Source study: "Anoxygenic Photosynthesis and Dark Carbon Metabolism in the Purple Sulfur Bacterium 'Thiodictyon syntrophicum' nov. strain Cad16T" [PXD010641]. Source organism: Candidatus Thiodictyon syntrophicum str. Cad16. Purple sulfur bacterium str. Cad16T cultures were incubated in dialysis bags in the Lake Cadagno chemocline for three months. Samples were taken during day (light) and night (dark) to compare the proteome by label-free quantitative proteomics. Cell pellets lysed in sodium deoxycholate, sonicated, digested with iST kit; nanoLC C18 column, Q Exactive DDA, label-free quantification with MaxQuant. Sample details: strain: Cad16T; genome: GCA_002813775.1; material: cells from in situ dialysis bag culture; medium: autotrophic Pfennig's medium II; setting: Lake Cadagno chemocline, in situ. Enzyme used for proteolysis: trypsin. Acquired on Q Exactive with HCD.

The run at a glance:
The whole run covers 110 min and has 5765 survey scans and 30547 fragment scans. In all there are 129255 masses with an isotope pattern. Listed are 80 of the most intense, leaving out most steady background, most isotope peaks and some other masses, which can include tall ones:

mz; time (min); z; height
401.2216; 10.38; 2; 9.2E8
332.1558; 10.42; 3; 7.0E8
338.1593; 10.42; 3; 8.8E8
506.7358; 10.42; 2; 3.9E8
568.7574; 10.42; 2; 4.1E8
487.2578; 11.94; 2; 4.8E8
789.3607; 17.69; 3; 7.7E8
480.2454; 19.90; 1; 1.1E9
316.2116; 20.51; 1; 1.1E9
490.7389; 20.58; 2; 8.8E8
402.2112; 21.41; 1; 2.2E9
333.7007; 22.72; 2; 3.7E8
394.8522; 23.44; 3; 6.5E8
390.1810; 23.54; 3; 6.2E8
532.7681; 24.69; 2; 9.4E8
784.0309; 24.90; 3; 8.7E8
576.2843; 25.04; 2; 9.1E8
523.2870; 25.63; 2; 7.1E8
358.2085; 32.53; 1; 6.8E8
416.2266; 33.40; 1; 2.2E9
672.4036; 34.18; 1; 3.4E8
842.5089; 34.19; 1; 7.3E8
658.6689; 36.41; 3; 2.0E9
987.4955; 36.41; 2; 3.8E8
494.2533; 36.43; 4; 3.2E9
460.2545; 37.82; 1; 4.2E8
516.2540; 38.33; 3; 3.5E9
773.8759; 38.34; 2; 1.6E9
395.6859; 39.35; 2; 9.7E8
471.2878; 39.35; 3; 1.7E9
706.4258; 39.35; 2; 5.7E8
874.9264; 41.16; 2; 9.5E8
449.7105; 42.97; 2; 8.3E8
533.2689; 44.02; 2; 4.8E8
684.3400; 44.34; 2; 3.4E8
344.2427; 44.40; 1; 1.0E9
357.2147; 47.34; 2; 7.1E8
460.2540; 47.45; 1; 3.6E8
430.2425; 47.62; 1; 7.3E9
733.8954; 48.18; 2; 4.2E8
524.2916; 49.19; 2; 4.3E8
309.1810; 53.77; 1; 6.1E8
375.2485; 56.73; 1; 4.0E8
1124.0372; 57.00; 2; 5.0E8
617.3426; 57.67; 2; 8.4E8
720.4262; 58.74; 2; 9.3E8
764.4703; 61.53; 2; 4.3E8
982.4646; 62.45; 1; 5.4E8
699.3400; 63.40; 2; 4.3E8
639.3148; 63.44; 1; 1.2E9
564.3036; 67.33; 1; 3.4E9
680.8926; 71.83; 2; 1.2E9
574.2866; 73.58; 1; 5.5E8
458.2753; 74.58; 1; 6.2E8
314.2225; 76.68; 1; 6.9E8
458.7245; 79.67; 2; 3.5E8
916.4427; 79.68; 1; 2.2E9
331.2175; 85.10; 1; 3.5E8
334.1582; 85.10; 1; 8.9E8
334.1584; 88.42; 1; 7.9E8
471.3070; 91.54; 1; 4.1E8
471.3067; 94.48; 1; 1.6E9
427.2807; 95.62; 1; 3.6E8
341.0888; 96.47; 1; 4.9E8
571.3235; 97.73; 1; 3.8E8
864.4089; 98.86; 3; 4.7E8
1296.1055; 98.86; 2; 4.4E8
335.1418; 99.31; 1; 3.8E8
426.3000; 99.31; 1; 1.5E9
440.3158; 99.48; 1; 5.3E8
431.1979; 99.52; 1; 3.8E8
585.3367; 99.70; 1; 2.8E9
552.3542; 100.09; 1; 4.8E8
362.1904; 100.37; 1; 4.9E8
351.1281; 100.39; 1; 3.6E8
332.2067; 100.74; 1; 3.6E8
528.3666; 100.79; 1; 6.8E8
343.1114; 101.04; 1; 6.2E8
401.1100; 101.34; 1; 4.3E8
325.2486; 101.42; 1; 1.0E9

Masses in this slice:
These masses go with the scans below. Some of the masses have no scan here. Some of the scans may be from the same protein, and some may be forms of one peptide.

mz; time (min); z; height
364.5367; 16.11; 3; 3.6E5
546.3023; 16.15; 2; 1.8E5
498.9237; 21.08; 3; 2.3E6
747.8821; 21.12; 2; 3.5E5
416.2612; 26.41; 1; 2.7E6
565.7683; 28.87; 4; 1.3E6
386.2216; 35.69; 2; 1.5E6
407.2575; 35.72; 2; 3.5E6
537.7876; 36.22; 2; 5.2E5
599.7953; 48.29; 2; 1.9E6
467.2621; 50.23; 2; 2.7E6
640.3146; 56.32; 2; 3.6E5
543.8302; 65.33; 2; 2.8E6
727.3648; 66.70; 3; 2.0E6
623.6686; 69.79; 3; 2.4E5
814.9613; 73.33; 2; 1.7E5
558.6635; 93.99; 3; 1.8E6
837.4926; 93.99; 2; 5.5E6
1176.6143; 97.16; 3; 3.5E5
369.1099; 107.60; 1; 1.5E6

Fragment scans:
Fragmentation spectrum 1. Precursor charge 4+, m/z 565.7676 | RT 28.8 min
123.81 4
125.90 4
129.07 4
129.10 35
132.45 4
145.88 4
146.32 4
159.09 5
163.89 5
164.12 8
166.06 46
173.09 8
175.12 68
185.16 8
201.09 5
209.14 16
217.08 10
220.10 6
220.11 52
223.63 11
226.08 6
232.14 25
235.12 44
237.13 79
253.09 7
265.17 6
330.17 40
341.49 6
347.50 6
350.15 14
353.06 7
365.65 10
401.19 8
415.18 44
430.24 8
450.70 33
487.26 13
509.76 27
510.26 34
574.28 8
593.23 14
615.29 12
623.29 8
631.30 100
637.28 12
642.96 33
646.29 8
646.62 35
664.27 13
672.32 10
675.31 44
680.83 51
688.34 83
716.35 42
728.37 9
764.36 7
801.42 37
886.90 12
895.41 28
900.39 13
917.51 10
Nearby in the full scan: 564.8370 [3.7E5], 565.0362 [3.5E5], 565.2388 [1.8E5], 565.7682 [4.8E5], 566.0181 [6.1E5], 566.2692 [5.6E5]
Peaks accounted for: y10++ 631.30, b2 237.13, y1 175.12, y11++ 680.83, HP internal 235.12, y17+++ 675.31, b7++ 415.18, y12++ 716.35, y8++ 13C 510.26, y16+++ 642.96, b8++ 450.70, y15++ 895.41, y8++ 509.76, a2 209.14, PHD internal 350.15, PHDNE internal 593.23, PHDNEA internal 664.27, b8 900.39, y15-NH3++ 886.90, y5-NH3 615.29, y3++ 223.63, y11-NH3++ 672.32, y6-NH3 728.37, y9++ 574.28, EA-CO internal 173.09, HD internal 253.09, immonium W 159.09, EA internal 201.09
Possible peptides:
- VHPHDNEAVNESWIADRDR - 0.99
From: NADH-quinone oxidoreductase (THSYN_24445, A0A2K8UDW8, Candidatus Thiodictyon)
Probably mixed in: TDIISNGPASR (2+), giving b2 217.08, b3 330.17, y4 430.24, y5 487.26, y7 688.34, y8 801.42

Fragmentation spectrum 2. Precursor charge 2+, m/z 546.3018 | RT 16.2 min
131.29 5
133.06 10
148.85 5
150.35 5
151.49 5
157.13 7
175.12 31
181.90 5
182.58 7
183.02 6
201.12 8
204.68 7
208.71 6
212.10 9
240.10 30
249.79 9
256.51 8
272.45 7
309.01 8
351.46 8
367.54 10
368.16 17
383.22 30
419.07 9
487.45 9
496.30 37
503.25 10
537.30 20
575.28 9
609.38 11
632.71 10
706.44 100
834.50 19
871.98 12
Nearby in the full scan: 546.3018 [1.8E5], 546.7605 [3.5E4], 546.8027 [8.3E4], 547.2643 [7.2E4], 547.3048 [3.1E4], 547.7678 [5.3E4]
Peaks accounted for: y6 706.44, y4 496.30, y1 175.12, b2-H2O 240.10, y3 383.22, prec-H2O++ 537.30, y7 834.50, b3-H2O 368.16, y5 609.38
Possible peptides:
- QEQPLLAHR - 0.99
From: NADH-quinone oxidoreductase (THSYN_24445, A0A2K8UDW8, Candidatus Thiodictyon)

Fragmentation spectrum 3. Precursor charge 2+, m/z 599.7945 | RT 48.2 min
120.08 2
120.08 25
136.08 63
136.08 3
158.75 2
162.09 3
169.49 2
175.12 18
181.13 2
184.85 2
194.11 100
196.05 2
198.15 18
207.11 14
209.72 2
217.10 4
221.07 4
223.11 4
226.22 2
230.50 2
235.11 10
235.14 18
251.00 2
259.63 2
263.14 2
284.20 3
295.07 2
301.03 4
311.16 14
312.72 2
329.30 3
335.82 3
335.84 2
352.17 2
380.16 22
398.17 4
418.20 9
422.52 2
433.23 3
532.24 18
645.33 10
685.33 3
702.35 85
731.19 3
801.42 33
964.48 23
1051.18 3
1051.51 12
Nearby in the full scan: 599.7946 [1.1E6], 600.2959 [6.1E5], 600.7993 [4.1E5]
Peaks accounted for: y7 702.35, immonium Y 136.08, y8 801.42, immonium F 120.08, y9 964.48, b3-H2O 380.16, y1 175.12, YV-CO internal 235.14, y5 532.24, a2 207.11, y10 1051.51, y6 645.33, b2 235.11, y4 418.20, b2-H2O 217.10, b3 398.17, y7-NH3 685.33, YV internal 263.14
Possible peptides:
- FSYVGLNGADR - 0.99
From: NADH-quinone oxidoreductase (THSYN_24445, A0A2K8UDW8, Candidatus Thiodictyon)

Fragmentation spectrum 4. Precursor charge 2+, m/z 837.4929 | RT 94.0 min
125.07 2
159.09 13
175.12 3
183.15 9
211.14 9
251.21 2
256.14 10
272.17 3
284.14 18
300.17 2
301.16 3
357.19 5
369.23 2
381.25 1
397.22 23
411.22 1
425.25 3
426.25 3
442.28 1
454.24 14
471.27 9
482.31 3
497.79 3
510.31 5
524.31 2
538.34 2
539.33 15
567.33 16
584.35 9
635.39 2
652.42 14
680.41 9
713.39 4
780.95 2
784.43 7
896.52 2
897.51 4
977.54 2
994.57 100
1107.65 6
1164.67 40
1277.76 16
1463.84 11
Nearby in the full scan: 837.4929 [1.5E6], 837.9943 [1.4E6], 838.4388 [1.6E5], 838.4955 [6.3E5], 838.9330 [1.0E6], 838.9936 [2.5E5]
Peaks accounted for: y9 994.57, y11 1164.67, b3 397.22, PW internal 284.14, y12 1277.76, b5 567.33, a5 539.33, a6 652.42, y4-NH3 454.24, immonium W 159.09, y13 1463.84, PW-CO internal 256.14, y4 471.27, b6 680.41, b2 211.14, y5 584.35, a2 183.15, y7 784.43, y10 1107.65, y3-NH3 357.19, b4 510.31, y6 713.39, y8 897.51, a4 482.31, y9++ 497.79, y1 175.12, WL-CO internal 272.17, a3 369.23, WL internal 300.17, PIAEL internal 524.31, y14++ 780.95, y9-NH3 977.54, LGLP internal 381.25, PIAE internal 411.22
Possible peptides:
- LPWLGLPIAELPAQR - 0.99
From: NADH-quinone oxidoreductase (THSYN_24445, A0A2K8UDW8, Candidatus Thiodictyon)

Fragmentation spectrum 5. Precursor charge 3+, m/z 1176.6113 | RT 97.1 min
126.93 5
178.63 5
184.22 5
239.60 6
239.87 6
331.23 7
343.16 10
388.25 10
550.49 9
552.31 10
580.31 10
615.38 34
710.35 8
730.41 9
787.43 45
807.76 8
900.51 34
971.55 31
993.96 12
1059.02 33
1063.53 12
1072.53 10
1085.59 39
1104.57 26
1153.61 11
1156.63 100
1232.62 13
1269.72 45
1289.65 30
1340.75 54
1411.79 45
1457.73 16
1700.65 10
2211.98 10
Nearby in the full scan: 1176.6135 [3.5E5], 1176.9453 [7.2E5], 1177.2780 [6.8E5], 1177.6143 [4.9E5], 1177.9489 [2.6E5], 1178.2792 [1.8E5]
Peaks accounted for: y13 1156.63, y15 1340.75, y16 1411.79, y9 787.43, y14 1269.72, y12 1085.59, y7 615.38, y10 900.51, b21++ 1059.02, y11 971.55, b13 1289.65, b10 1104.57, b15 1457.73, b12 1232.62, b20-NH3++ 993.96, y4 388.25, b5 580.31, LDN internal 343.16, a5 552.31, y8 730.41, y3 331.23
Possible peptides:
- LDLTHPADQLAGGPAGM(ox)LDNLAAIANALGDGGLGALK - 0.90
From: NADH-quinone oxidoreductase (THSYN_24445, A0A2K8UDW8, Candidatus Thiodictyon)

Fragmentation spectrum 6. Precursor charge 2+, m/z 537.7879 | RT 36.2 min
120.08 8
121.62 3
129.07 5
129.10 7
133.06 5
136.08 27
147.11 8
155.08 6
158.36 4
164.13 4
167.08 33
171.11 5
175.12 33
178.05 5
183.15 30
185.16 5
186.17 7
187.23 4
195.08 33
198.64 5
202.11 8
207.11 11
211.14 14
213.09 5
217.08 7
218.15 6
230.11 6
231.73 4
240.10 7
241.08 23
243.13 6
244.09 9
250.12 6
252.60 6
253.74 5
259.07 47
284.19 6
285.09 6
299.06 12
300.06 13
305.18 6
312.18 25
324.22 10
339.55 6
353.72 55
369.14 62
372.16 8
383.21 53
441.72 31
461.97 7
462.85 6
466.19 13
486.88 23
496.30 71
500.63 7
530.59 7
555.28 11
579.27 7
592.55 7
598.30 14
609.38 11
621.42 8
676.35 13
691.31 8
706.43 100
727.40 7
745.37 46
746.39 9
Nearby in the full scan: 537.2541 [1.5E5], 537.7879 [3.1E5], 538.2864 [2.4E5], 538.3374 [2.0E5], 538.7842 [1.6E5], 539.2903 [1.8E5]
Against scan 2, the neutral mass is about 17.03 Da lighter. Recurring here: scan 2's y1, y3, y4, y5 and y6.
Peaks accounted for: y6 706.43, y4 496.30, b3 369.14, y6++ 353.72, y3 383.21, y1 175.12, PL-CO internal 183.15, y2 312.18, b2 241.08, PL internal 211.14, b4 466.19, y5 609.38, b5 579.27, a2 213.09
Possible peptides:
- (pyro)-QEQPLLAHR - 0.99
From: NADH-quinone oxidoreductase (THSYN_24445, A0A2K8UDW8, Candidatus Thiodictyon)

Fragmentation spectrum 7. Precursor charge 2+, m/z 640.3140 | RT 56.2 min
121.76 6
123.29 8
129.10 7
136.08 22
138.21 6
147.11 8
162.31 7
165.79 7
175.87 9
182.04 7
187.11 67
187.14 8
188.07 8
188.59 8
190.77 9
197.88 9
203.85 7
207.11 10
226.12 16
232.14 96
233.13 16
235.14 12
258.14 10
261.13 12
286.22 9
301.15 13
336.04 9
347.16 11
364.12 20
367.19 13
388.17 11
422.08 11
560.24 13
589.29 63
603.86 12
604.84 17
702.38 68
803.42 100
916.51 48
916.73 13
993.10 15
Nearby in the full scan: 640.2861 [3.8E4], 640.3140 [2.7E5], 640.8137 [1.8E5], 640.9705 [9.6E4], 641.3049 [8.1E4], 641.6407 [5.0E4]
Peaks accounted for: y7 803.42, y2 232.14, y6 702.38, y5 589.29, y8 916.51, b3 364.12, M(ox)L-CO internal 233.13, b5-H2O 560.24, M(ox)L internal 261.13, y3 347.16
Possible peptides:
- TDM(ox)LTIEIDGR - 0.99
From: NADH-quinone oxidoreductase (THSYN_24445, A0A2K8UDW8, Candidatus Thiodictyon)

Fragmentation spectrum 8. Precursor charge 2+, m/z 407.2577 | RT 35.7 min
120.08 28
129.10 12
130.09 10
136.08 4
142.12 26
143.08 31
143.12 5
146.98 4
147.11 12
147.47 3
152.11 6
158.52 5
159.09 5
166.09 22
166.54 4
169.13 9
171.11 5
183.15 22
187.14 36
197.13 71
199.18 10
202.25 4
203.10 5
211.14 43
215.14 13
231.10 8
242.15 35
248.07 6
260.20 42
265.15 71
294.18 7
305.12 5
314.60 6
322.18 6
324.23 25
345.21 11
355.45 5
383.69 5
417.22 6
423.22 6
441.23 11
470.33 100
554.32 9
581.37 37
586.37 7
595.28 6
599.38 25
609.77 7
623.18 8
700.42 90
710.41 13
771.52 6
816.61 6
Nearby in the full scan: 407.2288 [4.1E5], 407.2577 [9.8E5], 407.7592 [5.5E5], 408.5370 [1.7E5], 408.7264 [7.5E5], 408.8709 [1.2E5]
Peaks accounted for: y4 470.33, y6 700.42, b2-H2O 197.13, PL internal 211.14, y2 260.20, y5-H2O 581.37, a2 187.14, y5 599.38, PLI internal 324.23, PL-CO internal 183.15, b2 215.14, y1-H2O 129.10, y1 147.11, b4 441.23, y1-NH3 130.09, b5 554.32, TE internal 231.10, b4-H2O 423.22, TE-CO internal 203.10
Possible peptides:
- LTEPLIK - 0.99
From: NADH-quinone oxidoreductase (THSYN_24445, A0A2K8UDW8, Candidatus Thiodictyon)

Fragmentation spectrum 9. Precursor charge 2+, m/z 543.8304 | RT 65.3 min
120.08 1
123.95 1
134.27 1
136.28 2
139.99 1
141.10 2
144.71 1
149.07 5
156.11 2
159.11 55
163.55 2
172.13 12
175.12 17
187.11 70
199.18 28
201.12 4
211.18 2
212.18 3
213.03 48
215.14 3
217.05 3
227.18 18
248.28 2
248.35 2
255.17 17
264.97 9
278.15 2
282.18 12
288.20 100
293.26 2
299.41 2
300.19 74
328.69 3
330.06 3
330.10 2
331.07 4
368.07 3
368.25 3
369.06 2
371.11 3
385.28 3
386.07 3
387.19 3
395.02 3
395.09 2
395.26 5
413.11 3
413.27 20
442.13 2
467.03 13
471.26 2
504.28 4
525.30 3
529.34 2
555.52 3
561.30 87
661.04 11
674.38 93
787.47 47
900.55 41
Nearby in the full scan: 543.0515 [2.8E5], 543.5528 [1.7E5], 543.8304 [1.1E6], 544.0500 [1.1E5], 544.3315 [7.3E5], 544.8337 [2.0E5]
Peaks accounted for: y2 288.20, y6 674.38, y5 561.30, b3 300.19, b2 187.11, a2 159.11, y7 787.47, y8 900.55, LL-CO internal 199.18, b4 413.27, LL internal 227.18, y1 175.12, b3-H2O 282.18, b4-H2O 395.26, y4 504.28, y6-H2O++ 328.69, a4 385.28, IGTD internal 387.19
Possible peptides:
- SVLLIGTDIR - 0.99
From: NADH-quinone oxidoreductase (THSYN_24445, A0A2K8UDW8, Candidatus Thiodictyon)

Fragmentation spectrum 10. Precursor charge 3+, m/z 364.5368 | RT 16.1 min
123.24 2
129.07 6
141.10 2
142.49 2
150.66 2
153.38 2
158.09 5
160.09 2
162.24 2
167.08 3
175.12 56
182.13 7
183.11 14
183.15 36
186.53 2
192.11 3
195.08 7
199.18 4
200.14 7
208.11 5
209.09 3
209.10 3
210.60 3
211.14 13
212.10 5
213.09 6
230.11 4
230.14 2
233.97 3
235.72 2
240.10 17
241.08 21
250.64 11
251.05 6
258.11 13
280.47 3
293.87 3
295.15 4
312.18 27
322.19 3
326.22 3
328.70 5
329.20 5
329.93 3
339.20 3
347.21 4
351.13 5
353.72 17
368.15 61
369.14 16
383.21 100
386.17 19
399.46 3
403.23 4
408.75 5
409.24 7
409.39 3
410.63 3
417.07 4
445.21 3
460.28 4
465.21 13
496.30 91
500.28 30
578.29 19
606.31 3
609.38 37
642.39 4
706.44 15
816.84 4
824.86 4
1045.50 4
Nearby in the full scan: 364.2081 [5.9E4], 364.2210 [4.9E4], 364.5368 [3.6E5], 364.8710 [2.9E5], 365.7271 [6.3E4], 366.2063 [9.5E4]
The same neutral mass as scan 2, in a different charge state and at about the same time. The peaks in common include that scan's y1, y3, y4, y5 and y6.
Peaks accounted for: y3 383.21, y4 496.30, b3-H2O 368.15, y1 175.12, y5 609.38, PL-CO internal 183.15, y2 312.18, b2-NH3 241.08, b5-H2O 578.29, b3 386.17, y6++ 353.72, b2-H2O 240.10, b3-NH3 369.14, y6 706.44, b2 258.11, b4-H2O 465.21, PL internal 211.14, y1-NH3 158.09, y2-NH3 295.15, a2 230.11, LAH internal 322.19, AH internal 209.10, QPL internal 339.20, y3++ 192.11
Possible peptides:
- QEQPLLAHR - 0.99
From: NADH-quinone oxidoreductase (THSYN_24445, A0A2K8UDW8, Candidatus Thiodictyon)

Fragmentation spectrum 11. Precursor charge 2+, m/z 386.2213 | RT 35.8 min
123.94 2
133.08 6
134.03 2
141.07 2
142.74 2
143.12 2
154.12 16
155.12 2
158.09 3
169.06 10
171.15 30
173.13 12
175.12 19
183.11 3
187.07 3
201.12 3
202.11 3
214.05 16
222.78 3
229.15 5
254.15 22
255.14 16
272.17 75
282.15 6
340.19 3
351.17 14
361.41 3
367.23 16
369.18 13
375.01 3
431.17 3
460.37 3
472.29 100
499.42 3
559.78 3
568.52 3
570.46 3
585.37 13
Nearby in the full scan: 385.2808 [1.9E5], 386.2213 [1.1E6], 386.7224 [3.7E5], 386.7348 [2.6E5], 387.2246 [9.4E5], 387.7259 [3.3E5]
Peaks accounted for: y4 472.29, y2 272.17, y1 175.12, y2-NH3 255.14, b4-H2O 369.18, y5 585.37, IS-CO internal 173.13, b2-H2O 169.06, b3-H2O 282.15, IS internal 201.12, b2 187.07, IS-H2O internal 183.11, y1-NH3 158.09
Possible peptides:
- EGISIPR - 0.95
From: NADH-quinone oxidoreductase (THSYN_24445, A0A2K8UDW8, Candidatus Thiodictyon)

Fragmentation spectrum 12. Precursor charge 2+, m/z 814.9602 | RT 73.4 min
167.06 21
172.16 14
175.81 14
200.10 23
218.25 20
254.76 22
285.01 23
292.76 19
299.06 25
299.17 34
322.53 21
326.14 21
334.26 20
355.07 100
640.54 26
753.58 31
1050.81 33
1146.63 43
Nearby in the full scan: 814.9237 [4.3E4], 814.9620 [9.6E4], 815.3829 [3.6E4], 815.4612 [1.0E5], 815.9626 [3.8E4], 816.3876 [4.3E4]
Peaks accounted for: y11 1146.63, b3 299.17, b2 200.10
Possible peptides:
- QAVLAGGSLALVNPYR - 0.60
From: NADH-quinone oxidoreductase (THSYN_24445, A0A2K8UDW8, Candidatus Thiodictyon), if the peptide is right

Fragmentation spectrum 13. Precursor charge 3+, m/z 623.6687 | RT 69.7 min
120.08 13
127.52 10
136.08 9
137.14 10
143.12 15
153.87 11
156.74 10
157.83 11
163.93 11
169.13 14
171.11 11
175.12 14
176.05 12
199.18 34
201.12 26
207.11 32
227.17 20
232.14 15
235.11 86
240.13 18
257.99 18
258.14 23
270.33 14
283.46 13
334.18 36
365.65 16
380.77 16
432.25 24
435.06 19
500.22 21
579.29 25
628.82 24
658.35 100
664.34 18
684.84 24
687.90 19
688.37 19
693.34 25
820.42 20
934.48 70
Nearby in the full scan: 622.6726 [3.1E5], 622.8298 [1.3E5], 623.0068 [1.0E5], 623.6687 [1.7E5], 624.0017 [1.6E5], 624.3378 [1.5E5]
Peaks accounted for: y6 658.35, y13++ 693.34, y11++ 579.29, y12++ 628.82, y4 432.25, b3 258.14, b3-H2O 240.13, a2 143.12, y2 232.14, y1 175.12, immonium F 120.08, b2 171.11
Possible peptides:
- VASLLEVGTGFHPELSGR - 0.99
From: ABC transporter domain-containing protein (THSYN_25025, A0A2K8UE57, Candidatus Thiodictyon)

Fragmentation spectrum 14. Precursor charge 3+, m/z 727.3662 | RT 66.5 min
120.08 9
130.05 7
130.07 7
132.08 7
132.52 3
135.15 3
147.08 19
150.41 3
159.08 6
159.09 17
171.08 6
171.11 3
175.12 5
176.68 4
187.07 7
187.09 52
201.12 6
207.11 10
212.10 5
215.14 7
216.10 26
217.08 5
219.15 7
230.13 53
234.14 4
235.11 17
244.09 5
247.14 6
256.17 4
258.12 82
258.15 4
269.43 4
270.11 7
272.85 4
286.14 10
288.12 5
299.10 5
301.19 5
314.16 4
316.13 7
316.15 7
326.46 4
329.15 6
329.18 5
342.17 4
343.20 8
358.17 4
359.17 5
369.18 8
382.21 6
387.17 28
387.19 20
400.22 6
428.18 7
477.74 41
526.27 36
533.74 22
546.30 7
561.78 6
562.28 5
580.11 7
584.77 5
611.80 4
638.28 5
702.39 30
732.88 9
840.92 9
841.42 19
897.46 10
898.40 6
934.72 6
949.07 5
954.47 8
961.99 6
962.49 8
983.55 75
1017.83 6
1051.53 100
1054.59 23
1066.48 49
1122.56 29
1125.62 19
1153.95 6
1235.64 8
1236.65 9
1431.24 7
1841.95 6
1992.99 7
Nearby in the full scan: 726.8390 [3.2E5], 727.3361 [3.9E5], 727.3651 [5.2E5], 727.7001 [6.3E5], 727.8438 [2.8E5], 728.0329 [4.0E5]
Peaks accounted for: y10 1051.53, b2 258.12, a2 230.13, y9++ 477.74, y10++ 526.27, y7 702.39, y11 1122.56, b3 387.17, immonium W 159.09, y18++ 897.46, y15++ 732.88, y17++ 840.92, y12 13C 1236.65, y19++ 13C 962.49, y12 1235.64, ASAI internal 343.20, y9 954.47, LT internal 215.14, TDA-H2O internal 270.11, y5 546.30, DA internal 187.07, WE internal 316.13, y19++ 961.99, y11++ 561.78, DGVG internal 329.15, AS internal 159.08, y1 175.12, a3 359.17, TDA internal 288.12, TD internal 217.08, VGSN internal 358.17, AIA internal 256.17
Possible peptides:
- AWELTDASAIAPHDGVGSNLR - 0.99
From: NADH-quinone oxidoreductase (THSYN_24445, A0A2K8UDW8, Candidatus Thiodictyon)
Probably mixed in: SGALAAPIQIVEER (2+), giving b3 216.10, b4 329.18, b5 400.22, y8 983.55, y9 1054.59, y10 1125.62

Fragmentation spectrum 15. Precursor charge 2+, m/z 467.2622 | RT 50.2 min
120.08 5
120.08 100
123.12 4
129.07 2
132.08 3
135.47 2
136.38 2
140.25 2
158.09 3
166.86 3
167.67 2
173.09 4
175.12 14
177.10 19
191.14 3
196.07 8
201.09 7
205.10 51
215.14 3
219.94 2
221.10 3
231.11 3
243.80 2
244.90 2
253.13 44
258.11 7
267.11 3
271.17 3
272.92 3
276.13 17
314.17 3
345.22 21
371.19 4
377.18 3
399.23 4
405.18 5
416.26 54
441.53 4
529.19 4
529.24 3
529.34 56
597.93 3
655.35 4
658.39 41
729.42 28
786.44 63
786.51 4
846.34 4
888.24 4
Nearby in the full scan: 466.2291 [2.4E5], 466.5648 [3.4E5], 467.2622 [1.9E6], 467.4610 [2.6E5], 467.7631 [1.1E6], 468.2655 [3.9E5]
Peaks accounted for: immonium F 120.08, y8 786.44, y5 529.34, y4 416.26, b2 205.10, y6 658.39, y7 729.42, y3 345.22, a2 177.10, b3 276.13, y1 175.12, AE internal 201.09, GAE internal 258.11, b4 405.18, y4-NH3 399.23, GAEI internal 371.19, AE-CO internal 173.09, y1-NH3 158.09, a4 377.18, y2-NH3 271.17, GA internal 129.07
Possible peptides:
- FGAEIAGLR - 0.99
From: NADH-quinone oxidoreductase (THSYN_24445, A0A2K8UDW8, Candidatus Thiodictyon)

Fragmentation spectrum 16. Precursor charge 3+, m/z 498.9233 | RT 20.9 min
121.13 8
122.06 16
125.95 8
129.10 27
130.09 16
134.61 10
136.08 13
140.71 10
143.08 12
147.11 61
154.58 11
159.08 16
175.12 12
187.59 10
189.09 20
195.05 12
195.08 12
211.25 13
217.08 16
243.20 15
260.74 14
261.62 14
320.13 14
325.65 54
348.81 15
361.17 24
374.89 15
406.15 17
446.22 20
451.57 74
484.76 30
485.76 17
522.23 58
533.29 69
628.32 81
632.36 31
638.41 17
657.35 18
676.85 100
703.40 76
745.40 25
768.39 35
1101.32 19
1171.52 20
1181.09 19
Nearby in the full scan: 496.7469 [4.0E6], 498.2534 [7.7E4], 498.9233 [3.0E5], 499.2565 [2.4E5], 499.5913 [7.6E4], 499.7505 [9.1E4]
Peaks accounted for: y13++ 676.85, y12++ 628.32, y7 703.40, y13+++ 451.57, y5 533.29, y1 147.11, PSAEH internal 522.23, y6 632.36, y9++ 484.76, y1-H2O 129.10, y1-NH3 130.09, b2 143.08
Possible peptides:
- AAPSAEHQAVADSLK - 0.99
From: NADH-quinone oxidoreductase (THSYN_24445, A0A2K8UDW8, Candidatus Thiodictyon)

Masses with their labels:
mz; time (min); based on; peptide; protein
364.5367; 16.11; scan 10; QEQPLLAHR; NADH-quinone oxidoreductase (A0A2K8UDW8)
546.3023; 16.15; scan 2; QEQPLLAHR; NADH-quinone oxidoreductase (A0A2K8UDW8)
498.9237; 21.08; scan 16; AAPSAEHQAVADSLK; NADH-quinone oxidoreductase (A0A2K8UDW8)
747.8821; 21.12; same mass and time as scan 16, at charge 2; AAPSAEHQAVADSLK; NADH-quinone oxidoreductase (A0A2K8UDW8)
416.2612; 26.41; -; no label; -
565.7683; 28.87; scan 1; VHPHDNEAVNESWIADRDR; NADH-quinone oxidoreductase (A0A2K8UDW8)
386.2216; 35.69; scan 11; EGISIPR; NADH-quinone oxidoreductase (A0A2K8UDW8)
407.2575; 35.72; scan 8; LTEPLIK; NADH-quinone oxidoreductase (A0A2K8UDW8)
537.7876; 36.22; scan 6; (pyro)-QEQPLLAHR; NADH-quinone oxidoreductase (A0A2K8UDW8)
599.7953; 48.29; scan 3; FSYVGLNGADR; NADH-quinone oxidoreductase (A0A2K8UDW8)
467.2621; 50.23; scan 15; FGAEIAGLR; NADH-quinone oxidoreductase (A0A2K8UDW8)
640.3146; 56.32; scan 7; TDM(ox)LTIEIDGR; NADH-quinone oxidoreductase (A0A2K8UDW8)
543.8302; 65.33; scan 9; SVLLIGTDIR; NADH-quinone oxidoreductase (A0A2K8UDW8)
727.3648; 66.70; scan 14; AWELTDASAIAPHDGVGSNLR; NADH-quinone oxidoreductase (A0A2K8UDW8)
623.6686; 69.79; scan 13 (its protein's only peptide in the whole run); VASLLEVGTGFHPELSGR; ABC transporter domain-containing protein (A0A2K8UE57) (rests on one peptide)
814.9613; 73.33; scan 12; QAVLAGGSLALVNPYR (uncertain); NADH-quinone oxidoreductase (A0A2K8UDW8), if the peptide is right
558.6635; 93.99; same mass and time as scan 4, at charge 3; LPWLGLPIAELPAQR; NADH-quinone oxidoreductase (A0A2K8UDW8)
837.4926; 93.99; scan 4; LPWLGLPIAELPAQR; NADH-quinone oxidoreductase (A0A2K8UDW8)
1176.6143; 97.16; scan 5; LDLTHPADQLAGGPAGM(ox)LDNLAAIANALGDGGLGALK; NADH-quinone oxidoreductase (A0A2K8UDW8)
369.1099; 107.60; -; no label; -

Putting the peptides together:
- Scans 1, 2, 3, 4, 5, 6, 7, 8, 9, 10, 11, 14, 15 and 16: 12 peptides of NADH-quinone oxidoreductase (THSYN_24445, A0A2K8UDW8, Candidatus Thiodictyon). These scans cover residues 2-12, 29-35, 162-170, 219-239, 250-286, 361-394, 413-449 and 455-469 of its 791 residues. Scan 12 may belong here too.